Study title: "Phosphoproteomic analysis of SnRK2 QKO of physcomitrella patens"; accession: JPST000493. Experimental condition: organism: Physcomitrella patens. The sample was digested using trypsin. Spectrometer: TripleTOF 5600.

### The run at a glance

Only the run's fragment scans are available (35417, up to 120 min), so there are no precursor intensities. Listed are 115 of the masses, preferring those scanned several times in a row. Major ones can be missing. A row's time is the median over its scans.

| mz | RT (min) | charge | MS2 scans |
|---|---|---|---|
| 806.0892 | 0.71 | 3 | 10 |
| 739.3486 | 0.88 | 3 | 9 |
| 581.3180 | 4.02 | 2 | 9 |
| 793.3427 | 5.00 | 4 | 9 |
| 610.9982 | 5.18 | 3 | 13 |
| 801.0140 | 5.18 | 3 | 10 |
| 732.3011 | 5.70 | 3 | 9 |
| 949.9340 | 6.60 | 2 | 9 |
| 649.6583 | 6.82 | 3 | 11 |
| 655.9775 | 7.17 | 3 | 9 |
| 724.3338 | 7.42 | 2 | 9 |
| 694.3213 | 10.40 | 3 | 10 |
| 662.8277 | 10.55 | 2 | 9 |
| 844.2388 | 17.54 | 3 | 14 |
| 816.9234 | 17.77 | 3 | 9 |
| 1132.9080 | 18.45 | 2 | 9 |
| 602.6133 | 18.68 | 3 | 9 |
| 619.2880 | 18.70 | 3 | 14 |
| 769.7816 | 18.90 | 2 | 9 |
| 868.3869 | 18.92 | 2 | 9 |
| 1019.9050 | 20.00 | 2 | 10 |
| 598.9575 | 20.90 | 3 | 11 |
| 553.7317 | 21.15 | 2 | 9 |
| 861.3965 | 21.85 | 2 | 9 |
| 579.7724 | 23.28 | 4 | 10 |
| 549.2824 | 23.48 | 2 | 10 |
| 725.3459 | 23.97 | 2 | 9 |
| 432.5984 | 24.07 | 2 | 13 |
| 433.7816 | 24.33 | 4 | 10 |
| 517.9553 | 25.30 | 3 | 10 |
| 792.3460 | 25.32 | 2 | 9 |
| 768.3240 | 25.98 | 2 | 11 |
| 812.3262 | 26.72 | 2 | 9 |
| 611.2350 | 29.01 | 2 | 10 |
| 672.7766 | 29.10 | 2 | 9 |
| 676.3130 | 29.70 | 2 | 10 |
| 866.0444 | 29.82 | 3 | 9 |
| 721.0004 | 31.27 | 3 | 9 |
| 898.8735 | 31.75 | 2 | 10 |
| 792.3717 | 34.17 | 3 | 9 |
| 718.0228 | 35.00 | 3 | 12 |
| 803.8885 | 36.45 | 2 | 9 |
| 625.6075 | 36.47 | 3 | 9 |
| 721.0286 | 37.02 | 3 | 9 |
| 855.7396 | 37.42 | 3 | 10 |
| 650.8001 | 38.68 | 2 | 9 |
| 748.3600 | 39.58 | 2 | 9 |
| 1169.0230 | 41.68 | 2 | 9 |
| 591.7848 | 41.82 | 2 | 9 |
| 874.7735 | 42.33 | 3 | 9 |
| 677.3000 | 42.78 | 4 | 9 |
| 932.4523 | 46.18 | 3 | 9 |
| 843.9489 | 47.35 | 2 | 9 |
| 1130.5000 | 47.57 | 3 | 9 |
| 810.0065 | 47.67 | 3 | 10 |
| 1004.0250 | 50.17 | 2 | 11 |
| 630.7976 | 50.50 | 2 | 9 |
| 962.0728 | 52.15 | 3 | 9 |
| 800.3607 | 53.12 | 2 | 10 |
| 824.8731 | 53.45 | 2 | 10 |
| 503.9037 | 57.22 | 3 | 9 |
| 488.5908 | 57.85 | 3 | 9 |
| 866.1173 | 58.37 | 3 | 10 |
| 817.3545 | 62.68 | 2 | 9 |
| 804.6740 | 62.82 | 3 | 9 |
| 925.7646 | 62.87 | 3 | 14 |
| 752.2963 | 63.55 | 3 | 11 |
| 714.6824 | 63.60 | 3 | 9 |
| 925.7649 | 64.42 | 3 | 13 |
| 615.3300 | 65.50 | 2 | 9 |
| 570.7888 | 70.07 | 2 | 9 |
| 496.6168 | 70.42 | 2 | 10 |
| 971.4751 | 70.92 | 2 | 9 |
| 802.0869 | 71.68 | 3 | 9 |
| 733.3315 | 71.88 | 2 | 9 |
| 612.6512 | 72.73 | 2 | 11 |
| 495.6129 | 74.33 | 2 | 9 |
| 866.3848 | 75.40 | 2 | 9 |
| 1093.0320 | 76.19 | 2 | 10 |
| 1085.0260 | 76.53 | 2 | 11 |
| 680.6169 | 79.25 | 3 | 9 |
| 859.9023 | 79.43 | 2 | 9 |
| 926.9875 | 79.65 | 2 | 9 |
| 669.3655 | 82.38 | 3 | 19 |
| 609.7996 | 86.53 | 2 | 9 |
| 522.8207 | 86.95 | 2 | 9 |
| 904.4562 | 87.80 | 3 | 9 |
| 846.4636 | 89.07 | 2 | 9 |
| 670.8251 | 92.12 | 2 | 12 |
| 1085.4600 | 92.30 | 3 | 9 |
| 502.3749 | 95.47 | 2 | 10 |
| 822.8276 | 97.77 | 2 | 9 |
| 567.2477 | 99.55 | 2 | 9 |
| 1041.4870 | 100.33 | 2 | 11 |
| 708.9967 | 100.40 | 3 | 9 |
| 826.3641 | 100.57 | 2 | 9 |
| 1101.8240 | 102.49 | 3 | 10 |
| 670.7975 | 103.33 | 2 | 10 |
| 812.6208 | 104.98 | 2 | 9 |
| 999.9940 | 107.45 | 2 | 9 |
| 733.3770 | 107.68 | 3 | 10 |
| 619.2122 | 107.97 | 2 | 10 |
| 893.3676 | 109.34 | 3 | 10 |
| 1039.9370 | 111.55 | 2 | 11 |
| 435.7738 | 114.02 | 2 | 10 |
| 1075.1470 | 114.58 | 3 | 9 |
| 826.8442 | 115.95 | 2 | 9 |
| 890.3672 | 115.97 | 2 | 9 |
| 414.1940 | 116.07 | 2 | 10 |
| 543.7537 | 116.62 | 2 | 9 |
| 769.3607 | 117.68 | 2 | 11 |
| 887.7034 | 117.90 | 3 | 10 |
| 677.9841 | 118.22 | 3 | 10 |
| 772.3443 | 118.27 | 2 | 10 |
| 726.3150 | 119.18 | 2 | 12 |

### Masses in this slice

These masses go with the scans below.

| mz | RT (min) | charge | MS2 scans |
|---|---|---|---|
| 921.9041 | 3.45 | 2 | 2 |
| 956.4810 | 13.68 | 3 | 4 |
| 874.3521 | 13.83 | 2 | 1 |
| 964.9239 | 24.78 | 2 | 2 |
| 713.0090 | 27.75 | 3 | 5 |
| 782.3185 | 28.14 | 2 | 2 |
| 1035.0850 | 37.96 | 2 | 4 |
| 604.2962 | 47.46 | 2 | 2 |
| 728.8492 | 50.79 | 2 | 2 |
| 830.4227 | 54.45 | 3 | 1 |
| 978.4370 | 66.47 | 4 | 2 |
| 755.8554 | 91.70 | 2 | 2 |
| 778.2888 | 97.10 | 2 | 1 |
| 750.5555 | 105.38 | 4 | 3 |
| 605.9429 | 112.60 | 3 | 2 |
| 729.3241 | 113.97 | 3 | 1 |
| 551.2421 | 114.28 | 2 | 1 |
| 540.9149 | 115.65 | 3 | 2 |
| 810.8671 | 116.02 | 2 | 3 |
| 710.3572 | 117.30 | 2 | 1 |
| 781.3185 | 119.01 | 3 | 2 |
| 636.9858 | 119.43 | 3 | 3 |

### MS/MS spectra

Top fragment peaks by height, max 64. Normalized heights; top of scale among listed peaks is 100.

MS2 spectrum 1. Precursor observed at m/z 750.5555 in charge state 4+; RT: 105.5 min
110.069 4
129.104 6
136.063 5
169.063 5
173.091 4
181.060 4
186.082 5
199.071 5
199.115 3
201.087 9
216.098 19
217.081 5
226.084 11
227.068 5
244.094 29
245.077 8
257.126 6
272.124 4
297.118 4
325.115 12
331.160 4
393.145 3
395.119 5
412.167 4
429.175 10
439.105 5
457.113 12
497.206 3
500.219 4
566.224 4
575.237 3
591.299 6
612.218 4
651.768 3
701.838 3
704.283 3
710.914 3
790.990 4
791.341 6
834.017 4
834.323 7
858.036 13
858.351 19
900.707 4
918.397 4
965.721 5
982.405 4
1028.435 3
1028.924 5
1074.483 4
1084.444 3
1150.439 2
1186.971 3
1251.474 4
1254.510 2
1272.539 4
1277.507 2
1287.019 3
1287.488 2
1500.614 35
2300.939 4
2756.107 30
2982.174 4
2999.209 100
Sequence: NEGQAEADEPEHVEEHTDM[Oxidation]EDSKDEL
Assignment confidence: strong, 90%
Annotated peaks:
ion	m/z
prec	2999.209
y24	2756.107
b2	244.094
a2	216.098
b2-H2O	226.084
b4	429.175
y5	591.299
int. GQA	257.126
b2-NH3	227.068
y21+++	834.017
b5	500.219
H immonium	110.069
int. AEA	272.124
int. DSK	331.160
b6-NH3	612.218
y20+++	790.990
y8	982.405
y17++	1028.435
y18-NH3++	1084.444
y19++	1150.439
y22-NH3++	1277.507

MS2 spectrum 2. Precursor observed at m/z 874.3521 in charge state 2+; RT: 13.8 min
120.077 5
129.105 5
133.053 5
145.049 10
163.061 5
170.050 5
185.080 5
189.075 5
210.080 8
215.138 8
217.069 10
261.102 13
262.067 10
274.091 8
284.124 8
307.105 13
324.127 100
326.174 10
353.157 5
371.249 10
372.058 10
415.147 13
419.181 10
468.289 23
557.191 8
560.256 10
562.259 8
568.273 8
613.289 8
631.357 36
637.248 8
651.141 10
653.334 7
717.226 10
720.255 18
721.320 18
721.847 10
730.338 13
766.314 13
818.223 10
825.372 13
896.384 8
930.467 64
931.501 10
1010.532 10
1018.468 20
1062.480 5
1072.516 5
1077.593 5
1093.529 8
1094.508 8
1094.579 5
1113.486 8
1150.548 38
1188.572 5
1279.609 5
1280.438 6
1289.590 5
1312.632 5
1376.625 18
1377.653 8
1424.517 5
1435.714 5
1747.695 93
Sequence: M[Oxidation]GS[Phospho]PEGYPSDYPPVR
Assignment confidence: very strong, 99%
Annotated peaks:
ion	m/z
prec	1747.695
y8	930.467
y10	1150.548
y5	631.357
y4	468.289
b7-H3PO4	720.255
y12	1376.625
prec-H3PO4++	825.372
b3	372.058
b3-H3PO4	274.091
int. PEG	284.124
y9	1093.529
b11	1280.438
y11	1279.609

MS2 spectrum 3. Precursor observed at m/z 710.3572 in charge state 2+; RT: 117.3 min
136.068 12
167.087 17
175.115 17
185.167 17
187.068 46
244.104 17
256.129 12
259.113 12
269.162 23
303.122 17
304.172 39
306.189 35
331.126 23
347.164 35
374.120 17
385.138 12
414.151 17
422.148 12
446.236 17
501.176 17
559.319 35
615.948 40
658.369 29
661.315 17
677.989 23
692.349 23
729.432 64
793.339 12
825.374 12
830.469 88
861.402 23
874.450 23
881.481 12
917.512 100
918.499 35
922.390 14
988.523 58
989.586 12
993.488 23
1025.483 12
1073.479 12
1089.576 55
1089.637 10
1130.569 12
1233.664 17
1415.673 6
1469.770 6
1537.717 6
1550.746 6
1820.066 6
Sequence: DAGSTASTAVLVGDR
Assignment confidence: very strong, 99%
Annotated peaks:
ion	m/z
y9	917.512
y8	830.469
y7	729.432
y10	988.523
y11	1089.576
b2	187.068
y3	347.164
y5	559.319
b4	331.126
b10	861.402
y4	446.236
y13	1233.664
b13	1130.569

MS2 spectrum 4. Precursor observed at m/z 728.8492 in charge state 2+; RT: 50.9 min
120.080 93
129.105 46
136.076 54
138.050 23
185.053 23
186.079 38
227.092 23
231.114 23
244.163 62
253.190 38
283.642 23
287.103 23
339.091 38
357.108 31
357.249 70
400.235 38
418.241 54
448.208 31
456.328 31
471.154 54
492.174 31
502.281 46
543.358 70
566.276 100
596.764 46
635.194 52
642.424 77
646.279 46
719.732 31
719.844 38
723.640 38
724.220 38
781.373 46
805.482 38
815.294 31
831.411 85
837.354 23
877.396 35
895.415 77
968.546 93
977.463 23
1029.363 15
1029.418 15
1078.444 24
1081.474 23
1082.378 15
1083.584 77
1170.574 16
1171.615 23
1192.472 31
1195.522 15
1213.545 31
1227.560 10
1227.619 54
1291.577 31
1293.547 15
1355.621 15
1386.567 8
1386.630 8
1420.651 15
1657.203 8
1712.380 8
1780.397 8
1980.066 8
Sequence: DNGSDYYVSVLPK
Assignment confidence: very strong, 99%
Annotated peaks:
ion	m/z
y8	968.546
y6	642.424
y9	1083.584
y3	357.249
y5	543.358
y2	244.163
Y immonium	136.076
b5-H2O	471.154
y11	1227.619
b6-NH3	635.194
prec-H2O++	719.844
y7	805.482
b4-NH3	357.108
y4	456.328
b7	815.294
b11	1213.545
b3	287.103
b11-H2O	1195.522
b12-NH3	1293.547

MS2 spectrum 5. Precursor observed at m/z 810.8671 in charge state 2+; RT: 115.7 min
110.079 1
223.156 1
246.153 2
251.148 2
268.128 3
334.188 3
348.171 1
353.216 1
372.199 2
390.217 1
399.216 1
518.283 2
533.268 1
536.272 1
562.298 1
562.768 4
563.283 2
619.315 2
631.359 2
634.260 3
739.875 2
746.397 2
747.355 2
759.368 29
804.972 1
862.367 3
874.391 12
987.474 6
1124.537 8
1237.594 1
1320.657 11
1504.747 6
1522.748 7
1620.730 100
Sequence: TTT[Phospho]IHIDPETGEAR
Assignment confidence: weak, 50%
Next best: T[Phospho]TTIHIDPETGEAR - very weak, 30%; TT[Phospho]TIHIDPETGEAR - very weak, 15%
The site of the modification is ambiguous.
Annotated peaks for the first candidate:
ion	m/z
prec	1620.730
y7	759.368
y8	874.391
y12-H3PO4	1320.657
y10	1124.537
y9	987.474
y10++	562.768
b7	862.367
b5	634.260
b6	747.355
y2	246.153
y11++	619.315
b4-H3PO4	399.216
y5	533.268
b5-H3PO4	536.272
y11	1237.594

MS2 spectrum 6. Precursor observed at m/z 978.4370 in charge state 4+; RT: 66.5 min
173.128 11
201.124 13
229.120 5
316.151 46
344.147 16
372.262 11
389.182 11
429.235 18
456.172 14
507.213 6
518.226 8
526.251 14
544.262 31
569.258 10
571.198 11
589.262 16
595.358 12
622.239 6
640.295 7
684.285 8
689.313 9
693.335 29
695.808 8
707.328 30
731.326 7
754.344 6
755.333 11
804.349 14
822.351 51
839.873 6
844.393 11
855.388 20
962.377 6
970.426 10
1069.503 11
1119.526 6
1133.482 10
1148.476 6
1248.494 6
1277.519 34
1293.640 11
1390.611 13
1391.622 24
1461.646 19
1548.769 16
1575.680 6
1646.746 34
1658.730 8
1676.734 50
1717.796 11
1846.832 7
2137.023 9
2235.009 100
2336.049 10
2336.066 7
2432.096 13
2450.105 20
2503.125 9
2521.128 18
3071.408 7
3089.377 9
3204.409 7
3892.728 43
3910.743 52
Sequence: SLDLDYDPDNEIANTPYQEAPSAPETNQEPGS[Phospho]PKK
Assignment confidence: very strong, 99%
Annotated peaks:
ion	m/z
y20	2235.009
prec	3910.743
b7	822.351
b15	1676.734
b3	316.151
y15	1646.746
b11	1277.519
b5	544.262
b6	707.328
y6	693.335
y12	1391.622
y22	2450.105
b13	1461.646
y23	2521.128
b4	429.235
int. PYQEA	589.262
int. DLD	344.147
y15-H3PO4	1548.769
b5-H2O	526.251
b7-H2O	804.349
int. PDNE	456.172
b2	201.124
b12	1390.611
y22-H2O	2432.096
y6-H3PO4	595.358
y16	1717.796
y3	372.262
y12-H3PO4	1293.640
y10+++	389.182
a2	173.128
int. PDNEI	569.258
y21	2336.049
b28	3089.377
b6-H2O	689.313
y20-H3PO4	2137.023
b15-H2O	1658.730
int. PYQE	518.226
y29	3204.409
y17	1846.832
int. PDNEIA	640.295
b14	1575.680
int. DLDY	507.213
b10	1148.476
int. LD	229.120

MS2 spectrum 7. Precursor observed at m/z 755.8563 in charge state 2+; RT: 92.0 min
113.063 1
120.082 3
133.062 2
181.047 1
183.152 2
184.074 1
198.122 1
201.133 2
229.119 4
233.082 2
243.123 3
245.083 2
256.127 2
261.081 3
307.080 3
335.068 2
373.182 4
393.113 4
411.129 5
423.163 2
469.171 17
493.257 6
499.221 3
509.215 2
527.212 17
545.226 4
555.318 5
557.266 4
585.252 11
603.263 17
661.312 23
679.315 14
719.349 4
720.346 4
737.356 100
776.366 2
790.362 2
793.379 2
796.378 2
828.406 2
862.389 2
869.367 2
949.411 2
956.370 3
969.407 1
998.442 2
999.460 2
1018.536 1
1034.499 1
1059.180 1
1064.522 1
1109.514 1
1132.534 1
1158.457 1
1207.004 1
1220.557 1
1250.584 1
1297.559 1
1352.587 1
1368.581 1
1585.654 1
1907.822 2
Sequence: no peptide assigned

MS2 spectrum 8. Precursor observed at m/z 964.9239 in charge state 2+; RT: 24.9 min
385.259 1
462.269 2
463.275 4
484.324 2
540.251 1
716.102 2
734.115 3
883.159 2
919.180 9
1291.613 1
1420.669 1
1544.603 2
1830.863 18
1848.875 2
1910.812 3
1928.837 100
Sequence: ARNS[Phospho]EGEEEFSEVPIR
Assignment confidence: strong, 90%
Annotated peaks:
ion	m/z
y4	484.324
b13	1544.603
y11	1291.613
b5-H3PO4	540.251
y12	1420.669
y3	385.259

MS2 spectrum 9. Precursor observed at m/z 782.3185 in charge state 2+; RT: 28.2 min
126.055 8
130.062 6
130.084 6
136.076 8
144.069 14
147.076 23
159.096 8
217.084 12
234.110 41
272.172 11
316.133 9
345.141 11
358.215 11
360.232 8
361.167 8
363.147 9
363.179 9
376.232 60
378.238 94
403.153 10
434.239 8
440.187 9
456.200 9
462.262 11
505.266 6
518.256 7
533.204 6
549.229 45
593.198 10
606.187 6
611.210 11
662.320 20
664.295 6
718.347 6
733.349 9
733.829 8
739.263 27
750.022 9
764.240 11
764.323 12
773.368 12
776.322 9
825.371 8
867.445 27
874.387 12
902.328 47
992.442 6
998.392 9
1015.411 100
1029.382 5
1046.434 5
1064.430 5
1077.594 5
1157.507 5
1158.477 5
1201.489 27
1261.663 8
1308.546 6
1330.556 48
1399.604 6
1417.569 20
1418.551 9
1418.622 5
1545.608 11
Sequence: HNDDEQYIWESQ
Assignment confidence: very strong, 99%
Annotated peaks:
ion	m/z
b8	1015.411
b10	1330.556
b7	902.328
y4	549.229
y2	234.110
b6	739.263
b9	1201.489
y1	147.076
y5	662.320
b11	1417.569
y2-NH3	217.084
y3-H2O	345.141
b5	611.210
b5-H2O	593.198
b8-NH3	998.392
y3	363.147
Y immonium	136.076
y6	825.371

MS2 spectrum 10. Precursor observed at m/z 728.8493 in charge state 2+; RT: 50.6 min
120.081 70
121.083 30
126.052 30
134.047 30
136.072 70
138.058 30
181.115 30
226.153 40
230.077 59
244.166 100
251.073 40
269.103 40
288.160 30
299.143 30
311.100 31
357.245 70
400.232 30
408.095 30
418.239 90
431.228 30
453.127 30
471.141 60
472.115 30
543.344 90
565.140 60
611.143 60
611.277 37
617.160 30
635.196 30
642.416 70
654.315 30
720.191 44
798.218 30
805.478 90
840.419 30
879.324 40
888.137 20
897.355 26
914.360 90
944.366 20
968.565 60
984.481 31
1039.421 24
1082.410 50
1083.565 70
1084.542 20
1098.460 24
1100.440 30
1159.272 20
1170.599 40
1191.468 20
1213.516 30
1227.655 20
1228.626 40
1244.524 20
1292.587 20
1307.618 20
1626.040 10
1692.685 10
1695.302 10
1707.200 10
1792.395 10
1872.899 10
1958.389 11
Same precursor as scan 4 and at about the same time. Shared peaks include scan 4's y2, y3, y6, y7 and y9.
Sequence: DNGSDYYVSVLPK
Assignment confidence: very strong, 99%
Annotated peaks:
ion	m/z
y2	244.166
y5	543.344
b8	914.360
y7	805.478
y3	357.245
y6	642.416
y9	1083.565
b5-H2O	471.141
b2	230.077
y2-H2O	226.153
y10	1170.599
b6-NH3	635.196
b10	1100.440
b11	1213.516
b12-H2O	1292.587

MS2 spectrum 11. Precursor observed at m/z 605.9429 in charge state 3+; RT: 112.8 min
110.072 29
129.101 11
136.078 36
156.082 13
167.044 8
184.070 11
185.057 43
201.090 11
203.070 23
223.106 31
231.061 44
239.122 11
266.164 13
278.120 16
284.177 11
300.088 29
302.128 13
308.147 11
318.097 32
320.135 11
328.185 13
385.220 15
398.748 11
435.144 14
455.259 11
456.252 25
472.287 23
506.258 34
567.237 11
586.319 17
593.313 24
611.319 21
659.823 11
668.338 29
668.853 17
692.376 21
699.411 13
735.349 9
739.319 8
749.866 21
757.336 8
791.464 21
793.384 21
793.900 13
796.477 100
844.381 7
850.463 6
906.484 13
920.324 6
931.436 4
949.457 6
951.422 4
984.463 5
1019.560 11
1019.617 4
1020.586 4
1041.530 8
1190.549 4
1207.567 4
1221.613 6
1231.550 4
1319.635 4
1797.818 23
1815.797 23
Sequence: DDSYNSDLDVVHATHK
Assignment confidence: very strong, 99%
Annotated peaks:
ion	m/z
b2	231.061
Y immonium	136.078
b3	318.097
H immonium	110.072
b3-H2O	300.088
y12++	668.338
y4	456.252
y5	593.313
a2	203.070
y7	791.464
y14++	793.384
y11++	611.319
y6	692.376
y13++	749.866
y3	385.220
y8	906.484
int. LDV	328.185
y12-NH3++	659.823
y1-H2O	129.101
y9	1019.560
y2	284.177
y11	1221.613

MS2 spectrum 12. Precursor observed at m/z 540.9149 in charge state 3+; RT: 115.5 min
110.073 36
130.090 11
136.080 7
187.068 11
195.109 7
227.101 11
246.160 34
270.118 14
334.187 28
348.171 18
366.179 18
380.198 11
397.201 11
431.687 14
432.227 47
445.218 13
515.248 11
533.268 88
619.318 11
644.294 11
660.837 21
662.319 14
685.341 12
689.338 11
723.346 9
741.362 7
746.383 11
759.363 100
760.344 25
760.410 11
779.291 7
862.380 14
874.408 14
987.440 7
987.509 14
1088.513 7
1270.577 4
Sequence: TTT[Phospho]IHIDPETGEAR
Assignment confidence: strong, 90%
Annotated peaks:
ion	m/z
y7	759.363
y5	533.268
y4	432.227
H immonium	110.073
y2	246.160
y13++	760.344
y12-H3PO4++	660.837
int. HID	366.179
y8	874.408
b7++	431.687
y6	662.319
b7	862.380
y5-H2O	515.248
y11++	619.318
y6-H2O	644.294
y7-H2O	741.362

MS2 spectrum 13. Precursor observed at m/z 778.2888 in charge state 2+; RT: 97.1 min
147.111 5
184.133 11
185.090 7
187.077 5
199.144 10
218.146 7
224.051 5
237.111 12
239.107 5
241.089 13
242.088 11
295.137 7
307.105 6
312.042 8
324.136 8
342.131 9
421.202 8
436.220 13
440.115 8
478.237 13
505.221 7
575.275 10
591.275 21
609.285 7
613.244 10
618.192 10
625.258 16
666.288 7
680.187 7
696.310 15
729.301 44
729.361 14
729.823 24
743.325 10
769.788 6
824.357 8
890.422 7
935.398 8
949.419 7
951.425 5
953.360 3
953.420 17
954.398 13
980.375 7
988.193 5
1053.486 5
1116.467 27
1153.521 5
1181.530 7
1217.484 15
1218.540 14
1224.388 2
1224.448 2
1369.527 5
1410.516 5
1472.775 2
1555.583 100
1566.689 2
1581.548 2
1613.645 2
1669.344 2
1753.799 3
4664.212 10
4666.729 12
Sequence: S[Phospho]GNTYEQAM[Oxidation]MEAK
Assignment confidence: moderate, 80%
Next best: SGNT[Phospho]YEQAM[Oxidation]MEAK - very weak, 5%
The site of the modification is ambiguous.
Annotated peaks for the first candidate:
ion	m/z
prec-H3PO4++	729.301
y9	1116.467
y8	953.420
y5	625.258
y6	696.310
b3-H3PO4	241.089
y4	478.237
b4	440.115
y7	824.357
y8-H2O	935.398
y2	218.146
y11++	666.288
b9-H3PO4	980.375
prec-NH3++	769.788
y1	147.111
y10-CH4SO	1153.521

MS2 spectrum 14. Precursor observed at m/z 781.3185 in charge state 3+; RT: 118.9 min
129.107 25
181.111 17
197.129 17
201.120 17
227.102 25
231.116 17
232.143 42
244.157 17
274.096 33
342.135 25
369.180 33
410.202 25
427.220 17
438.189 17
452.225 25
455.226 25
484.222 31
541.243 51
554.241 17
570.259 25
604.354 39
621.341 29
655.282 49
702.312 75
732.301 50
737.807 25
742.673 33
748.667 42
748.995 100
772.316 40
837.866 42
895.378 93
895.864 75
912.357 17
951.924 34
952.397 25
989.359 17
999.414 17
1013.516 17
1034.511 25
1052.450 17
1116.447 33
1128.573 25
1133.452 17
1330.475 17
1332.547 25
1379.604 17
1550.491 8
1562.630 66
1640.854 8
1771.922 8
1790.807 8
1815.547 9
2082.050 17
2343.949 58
Sequence: S[Phospho]GSQLDLSAATDGM[Oxidation]QENGHDGR
Assignment confidence: moderate, 65%
Next best: SGS[Phospho]QLDLSAATDGM[Oxidation]QENGHDGR - very weak, 25%
The site of the modification is ambiguous.
Annotated peaks for the first candidate:
ion	m/z
prec-H3PO4+++ isotope	748.995
y17++	895.378
y5	541.243
y6	655.282
y2	232.143
prec-H3PO4+++	748.667
y16++	837.866
y15-H2O++	772.316
y18++	951.924
y10	1116.447
y4	484.222
b4-H3PO4	342.135
b5-H3PO4	455.226
b6-H3PO4	570.259
y14++	737.807
y12	1332.547
y10-CH4SO	1052.450

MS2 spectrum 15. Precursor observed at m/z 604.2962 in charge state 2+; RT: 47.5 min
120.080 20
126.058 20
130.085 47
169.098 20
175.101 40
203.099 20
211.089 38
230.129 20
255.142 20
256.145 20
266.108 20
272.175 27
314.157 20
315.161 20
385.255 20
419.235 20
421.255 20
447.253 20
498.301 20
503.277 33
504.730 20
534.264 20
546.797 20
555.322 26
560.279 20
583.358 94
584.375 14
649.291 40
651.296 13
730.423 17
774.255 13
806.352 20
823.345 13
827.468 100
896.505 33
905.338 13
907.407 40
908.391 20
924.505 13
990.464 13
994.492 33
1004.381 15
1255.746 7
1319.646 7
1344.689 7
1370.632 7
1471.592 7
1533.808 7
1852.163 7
Sequence: NVS[Phospho]PFPTPLR
Assignment confidence: very strong, 99%
Annotated peaks:
ion	m/z
y7	827.468
y5	583.358
y8-H3PO4	896.505
y8	994.492
F immonium	120.080
y3	385.255
y6	730.423
b7	823.345

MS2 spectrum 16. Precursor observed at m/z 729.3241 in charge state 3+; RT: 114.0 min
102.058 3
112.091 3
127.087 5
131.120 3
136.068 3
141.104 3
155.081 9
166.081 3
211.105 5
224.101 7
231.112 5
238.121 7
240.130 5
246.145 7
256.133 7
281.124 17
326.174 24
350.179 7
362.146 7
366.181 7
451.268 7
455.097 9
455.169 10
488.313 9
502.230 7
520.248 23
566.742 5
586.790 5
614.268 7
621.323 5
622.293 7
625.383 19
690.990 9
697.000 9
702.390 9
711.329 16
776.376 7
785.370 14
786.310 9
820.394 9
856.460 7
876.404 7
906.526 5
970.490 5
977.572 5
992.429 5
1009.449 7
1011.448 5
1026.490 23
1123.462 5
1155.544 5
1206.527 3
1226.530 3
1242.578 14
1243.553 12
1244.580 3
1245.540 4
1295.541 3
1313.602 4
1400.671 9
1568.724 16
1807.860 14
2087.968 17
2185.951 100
Sequence: GPGS[Phospho]PAAPASASEGNDDHSILR
Assignment confidence: very strong, 99%
Annotated peaks:
ion	m/z
prec	2185.951
b7-H3PO4	520.248
y9	1026.490
y5	625.383
b4-H3PO4	281.124
y15	1568.724
y18	1807.860
y11	1242.578
b9	786.310
b2	155.081
y4	488.313
y16++	820.394
int. HSIL	451.268
a2	127.087
y10	1155.544
y12	1313.602

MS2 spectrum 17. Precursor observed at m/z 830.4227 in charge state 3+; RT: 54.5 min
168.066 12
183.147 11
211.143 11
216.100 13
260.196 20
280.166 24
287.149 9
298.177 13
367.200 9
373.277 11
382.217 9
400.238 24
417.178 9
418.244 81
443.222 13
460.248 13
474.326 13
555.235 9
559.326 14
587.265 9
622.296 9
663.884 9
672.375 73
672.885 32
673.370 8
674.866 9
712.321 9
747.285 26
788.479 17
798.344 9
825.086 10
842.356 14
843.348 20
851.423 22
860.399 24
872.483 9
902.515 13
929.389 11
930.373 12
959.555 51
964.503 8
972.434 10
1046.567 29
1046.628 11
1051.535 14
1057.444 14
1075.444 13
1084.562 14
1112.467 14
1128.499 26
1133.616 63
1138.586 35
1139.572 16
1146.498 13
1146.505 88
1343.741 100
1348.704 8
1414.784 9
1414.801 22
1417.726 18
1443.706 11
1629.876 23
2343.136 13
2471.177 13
Sequence: SSQNTNDLSQAPLSSGNSNLTLIK
Assignment confidence: very strong, 99%
Annotated peaks:
ion	m/z
y13	1343.741
b11	1146.505
y13++	672.375
y11	1133.616
y9	959.555
y10	1046.567
b7	747.285
b11-H2O	1128.499
int. PLS-H2O	280.166
y16	1629.876
b8-NH3	843.348
y2	260.196
y7	788.479
b8-H2O	842.356
b10-H2O	1057.444
y4	474.326
y8	902.515
int. PLS	298.177
b23	2343.136
b10	1075.444
b9-NH3	930.373
b9-H2O	929.389
int. PL-CO	183.147
y3	373.277
int. PL	211.143
y14	1414.784
b4	417.178

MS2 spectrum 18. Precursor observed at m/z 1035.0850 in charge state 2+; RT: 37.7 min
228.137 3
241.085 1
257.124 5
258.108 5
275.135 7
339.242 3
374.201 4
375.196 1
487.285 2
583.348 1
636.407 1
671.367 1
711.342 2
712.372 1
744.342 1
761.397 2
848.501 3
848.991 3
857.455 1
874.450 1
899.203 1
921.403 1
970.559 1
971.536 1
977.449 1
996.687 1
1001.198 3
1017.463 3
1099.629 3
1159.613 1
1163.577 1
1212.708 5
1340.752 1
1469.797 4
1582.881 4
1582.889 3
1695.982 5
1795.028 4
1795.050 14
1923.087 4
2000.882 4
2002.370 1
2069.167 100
Sequence: NIPKFEVGTLLY[Phospho]LRVVK
Assignment confidence: weak, 50%
Annotated peaks:
ion	m/z
prec	2069.167
b11	1212.708
y12	1469.797
b16	1923.087
b10	1099.629
b2	228.137
y6	857.455
y7	970.559
y11	1340.752
b6-NH3	712.372

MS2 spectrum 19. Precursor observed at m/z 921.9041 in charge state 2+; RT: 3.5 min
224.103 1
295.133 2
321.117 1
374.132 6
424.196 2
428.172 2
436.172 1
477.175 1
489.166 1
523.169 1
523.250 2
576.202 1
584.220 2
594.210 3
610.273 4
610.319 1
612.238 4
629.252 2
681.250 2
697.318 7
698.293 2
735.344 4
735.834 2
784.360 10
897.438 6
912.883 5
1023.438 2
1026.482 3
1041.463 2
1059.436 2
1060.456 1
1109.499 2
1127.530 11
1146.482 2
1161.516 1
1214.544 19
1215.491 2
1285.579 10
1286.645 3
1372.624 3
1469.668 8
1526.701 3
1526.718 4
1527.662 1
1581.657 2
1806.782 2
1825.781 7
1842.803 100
Sequence: DSNGPSASTELSSSNFDK
Assignment confidence: very strong, 99%
Annotated peaks:
ion	m/z
prec	1842.803
y11	1214.544
y10	1127.530
y12	1285.579
y7	784.360
y14	1469.668
y6	697.318
y8	897.438
b4	374.132
prec-H2O++	912.883
y5	610.273
b7-NH3	612.238
y14++	735.344
y13	1372.624
y15	1526.701
y9	1026.482
y4	523.250
b11-H2O	1041.463
y10-H2O	1109.499
b13-H2O	1215.491
b7	629.252
b12	1146.482
b16	1581.657

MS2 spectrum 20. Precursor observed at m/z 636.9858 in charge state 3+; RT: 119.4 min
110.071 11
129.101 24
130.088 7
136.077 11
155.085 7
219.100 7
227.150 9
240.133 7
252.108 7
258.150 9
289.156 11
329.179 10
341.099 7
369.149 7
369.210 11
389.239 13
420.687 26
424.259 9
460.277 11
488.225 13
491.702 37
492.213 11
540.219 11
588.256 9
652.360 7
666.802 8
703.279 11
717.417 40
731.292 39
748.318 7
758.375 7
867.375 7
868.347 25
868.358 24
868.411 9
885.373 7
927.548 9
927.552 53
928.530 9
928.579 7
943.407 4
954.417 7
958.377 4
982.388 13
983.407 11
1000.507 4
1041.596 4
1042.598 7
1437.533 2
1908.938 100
Sequence: DSERNEHNPLGTVALEK
Assignment confidence: strong, 90%
Annotated peaks:
ion	m/z
prec	1908.938
y9	927.552
y7	717.417
b6	731.292
b8++	491.702
y1-H2O	129.101
b7	868.358
b8	982.388
y3	389.239
b9++	540.219
H immonium	110.071
int. PLGT	369.210
y4	460.277
y2-H2O	258.150
b10-NH3++	588.256
b12-H2O++	666.802
y1-NH3	130.088
int. HN	252.108
y10	1041.596

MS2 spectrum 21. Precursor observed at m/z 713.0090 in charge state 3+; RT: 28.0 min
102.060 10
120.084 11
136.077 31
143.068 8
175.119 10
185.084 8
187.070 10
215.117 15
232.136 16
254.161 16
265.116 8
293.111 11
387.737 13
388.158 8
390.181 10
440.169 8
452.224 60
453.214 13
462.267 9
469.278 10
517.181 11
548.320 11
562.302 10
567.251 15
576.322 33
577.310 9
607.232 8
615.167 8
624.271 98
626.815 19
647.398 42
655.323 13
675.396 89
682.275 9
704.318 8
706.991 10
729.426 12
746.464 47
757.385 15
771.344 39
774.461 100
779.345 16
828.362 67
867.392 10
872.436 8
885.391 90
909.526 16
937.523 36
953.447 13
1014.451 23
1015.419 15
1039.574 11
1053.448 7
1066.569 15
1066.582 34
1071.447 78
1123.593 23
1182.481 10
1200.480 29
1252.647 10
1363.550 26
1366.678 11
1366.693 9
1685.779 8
Sequence: RPPPGAVVYEGEGGFGDGYGR
Assignment confidence: very strong, 99%
Annotated peaks:
ion	m/z
b8	774.461
y6	624.271
y9	885.391
b7	675.396
y11	1071.447
y8	828.362
y4	452.224
a8	746.464
a7	647.398
y7	771.344
b9	937.523
b6	576.322
Y immonium	136.077
y12	1200.480
y13	1363.550
b11	1123.593
b12++	626.815
y2	232.136
a9	909.526
b2	254.161
b15++	757.385
y5	567.251
b10	1066.569
y2-NH3	215.117
b19++	953.447
b13++	655.323
b8++	387.737
int. YE	293.111
b14	1366.678
prec-H2O+++	706.991
b12	1252.647
y9-H2O	867.392
y1	175.119
int. EG	187.070
b11++	562.302
y12-H2O	1182.481
y13++	682.275
int. YE-CO	265.116
b17	1685.779
y11-H2O	1053.448

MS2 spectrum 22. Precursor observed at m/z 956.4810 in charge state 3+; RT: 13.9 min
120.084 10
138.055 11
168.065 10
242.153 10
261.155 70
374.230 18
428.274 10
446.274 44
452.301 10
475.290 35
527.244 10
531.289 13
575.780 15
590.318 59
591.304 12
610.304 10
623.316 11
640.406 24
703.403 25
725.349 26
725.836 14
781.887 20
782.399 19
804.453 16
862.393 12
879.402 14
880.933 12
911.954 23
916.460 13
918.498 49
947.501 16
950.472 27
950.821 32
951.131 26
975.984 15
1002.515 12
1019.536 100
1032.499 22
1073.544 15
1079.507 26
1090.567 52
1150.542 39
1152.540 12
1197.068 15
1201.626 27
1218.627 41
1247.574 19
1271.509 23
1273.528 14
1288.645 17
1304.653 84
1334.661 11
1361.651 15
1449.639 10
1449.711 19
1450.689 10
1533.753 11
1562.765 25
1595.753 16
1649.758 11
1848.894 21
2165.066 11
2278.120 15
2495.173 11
Sequence: KTETAAGGYAEALADLSQATNTLDTINK
Assignment confidence: very strong, 99%
Annotated peaks:
ion	m/z
y9	1019.536
y2	261.155
y5	590.318
y10	1090.567
y8	918.498
y11	1218.627
b12	1150.542
y4	475.290
prec-NH3+++	950.821
b10	950.472
y11-NH3	1201.626
b15++	725.349
b11	1079.507
y6	703.403
b16	1562.765
b21++	1032.499
b19	1848.894
b16++	781.887
b15	1449.711
y12-NH3	1288.645
y7	804.453
b12++	575.780
b24++	1197.068
y27-NH3++	1361.651
y10-NH3	1073.544
b23	2278.120
b9-NH3	862.393
b18-NH3++	880.933
y9-NH3	1002.515
b22	2165.066
b13-H2O++	623.316
y14	1533.753
b14	1334.661

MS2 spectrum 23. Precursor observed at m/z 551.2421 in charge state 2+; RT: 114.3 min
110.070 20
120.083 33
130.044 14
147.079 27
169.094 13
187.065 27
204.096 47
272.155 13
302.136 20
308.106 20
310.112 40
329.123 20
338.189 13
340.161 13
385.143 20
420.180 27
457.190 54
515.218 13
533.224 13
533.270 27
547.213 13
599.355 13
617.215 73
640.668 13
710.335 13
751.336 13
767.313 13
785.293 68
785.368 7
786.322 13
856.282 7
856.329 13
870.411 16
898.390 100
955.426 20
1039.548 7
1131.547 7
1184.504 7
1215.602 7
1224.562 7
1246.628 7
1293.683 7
Sequence: DGHFC[Carbamidomethyl]PAIGQ
Assignment confidence: very strong, 99%
Annotated peaks:
ion	m/z
b8	898.390
b5	617.215
b7	785.293
b4	457.190
y2	204.096
b3	310.112
F immonium	120.083
H immonium	110.070
int. FC[Carbamidomethyl]	308.106
b9	955.426

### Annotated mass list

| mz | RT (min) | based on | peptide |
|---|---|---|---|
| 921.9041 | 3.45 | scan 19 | DSNGPSASTELSSSNFDK |
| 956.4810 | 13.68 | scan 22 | KTETAAGGYAEALADLSQATNTLDTINK |
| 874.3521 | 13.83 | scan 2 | M[Oxidation]GS[Phospho]PEGYPSDYPPVR |
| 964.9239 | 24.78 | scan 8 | ARNS[Phospho]EGEEEFSEVPIR |
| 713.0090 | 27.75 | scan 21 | RPPPGAVVYEGEGGFGDGYGR |
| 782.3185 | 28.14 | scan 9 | HNDDEQYIWESQ |
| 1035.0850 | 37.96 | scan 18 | NIPKFEVGTLLY[Phospho]LRVVK (uncertain) |
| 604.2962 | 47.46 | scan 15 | NVS[Phospho]PFPTPLR |
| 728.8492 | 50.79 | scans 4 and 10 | DNGSDYYVSVLPK |
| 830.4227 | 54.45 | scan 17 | SSQNTNDLSQAPLSSGNSNLTLIK |
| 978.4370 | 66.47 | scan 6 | SLDLDYDPDNEIANTPYQEAPSAPETNQEPGS[Phospho]PKK |
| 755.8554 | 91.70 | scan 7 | not assigned |
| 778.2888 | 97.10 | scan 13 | S[Phospho]GNTYEQAM[Oxidation]MEAK (site uncertain) |
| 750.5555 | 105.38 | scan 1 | NEGQAEADEPEHVEEHTDM[Oxidation]EDSKDEL |
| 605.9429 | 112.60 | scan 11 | DDSYNSDLDVVHATHK |
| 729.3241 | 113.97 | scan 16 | GPGS[Phospho]PAAPASASEGNDDHSILR |
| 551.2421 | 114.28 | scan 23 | DGHFC[Carbamidomethyl]PAIGQ |
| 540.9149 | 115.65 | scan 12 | TTT[Phospho]IHIDPETGEAR |
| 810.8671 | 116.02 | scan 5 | TTT[Phospho]IHIDPETGEAR (site uncertain) |
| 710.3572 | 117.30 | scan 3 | DAGSTASTAVLVGDR |
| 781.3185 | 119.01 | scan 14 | S[Phospho]GSQLDLSAATDGM[Oxidation]QENGHDGR (site uncertain) |
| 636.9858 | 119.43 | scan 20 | DSERNEHNPLGTVALEK |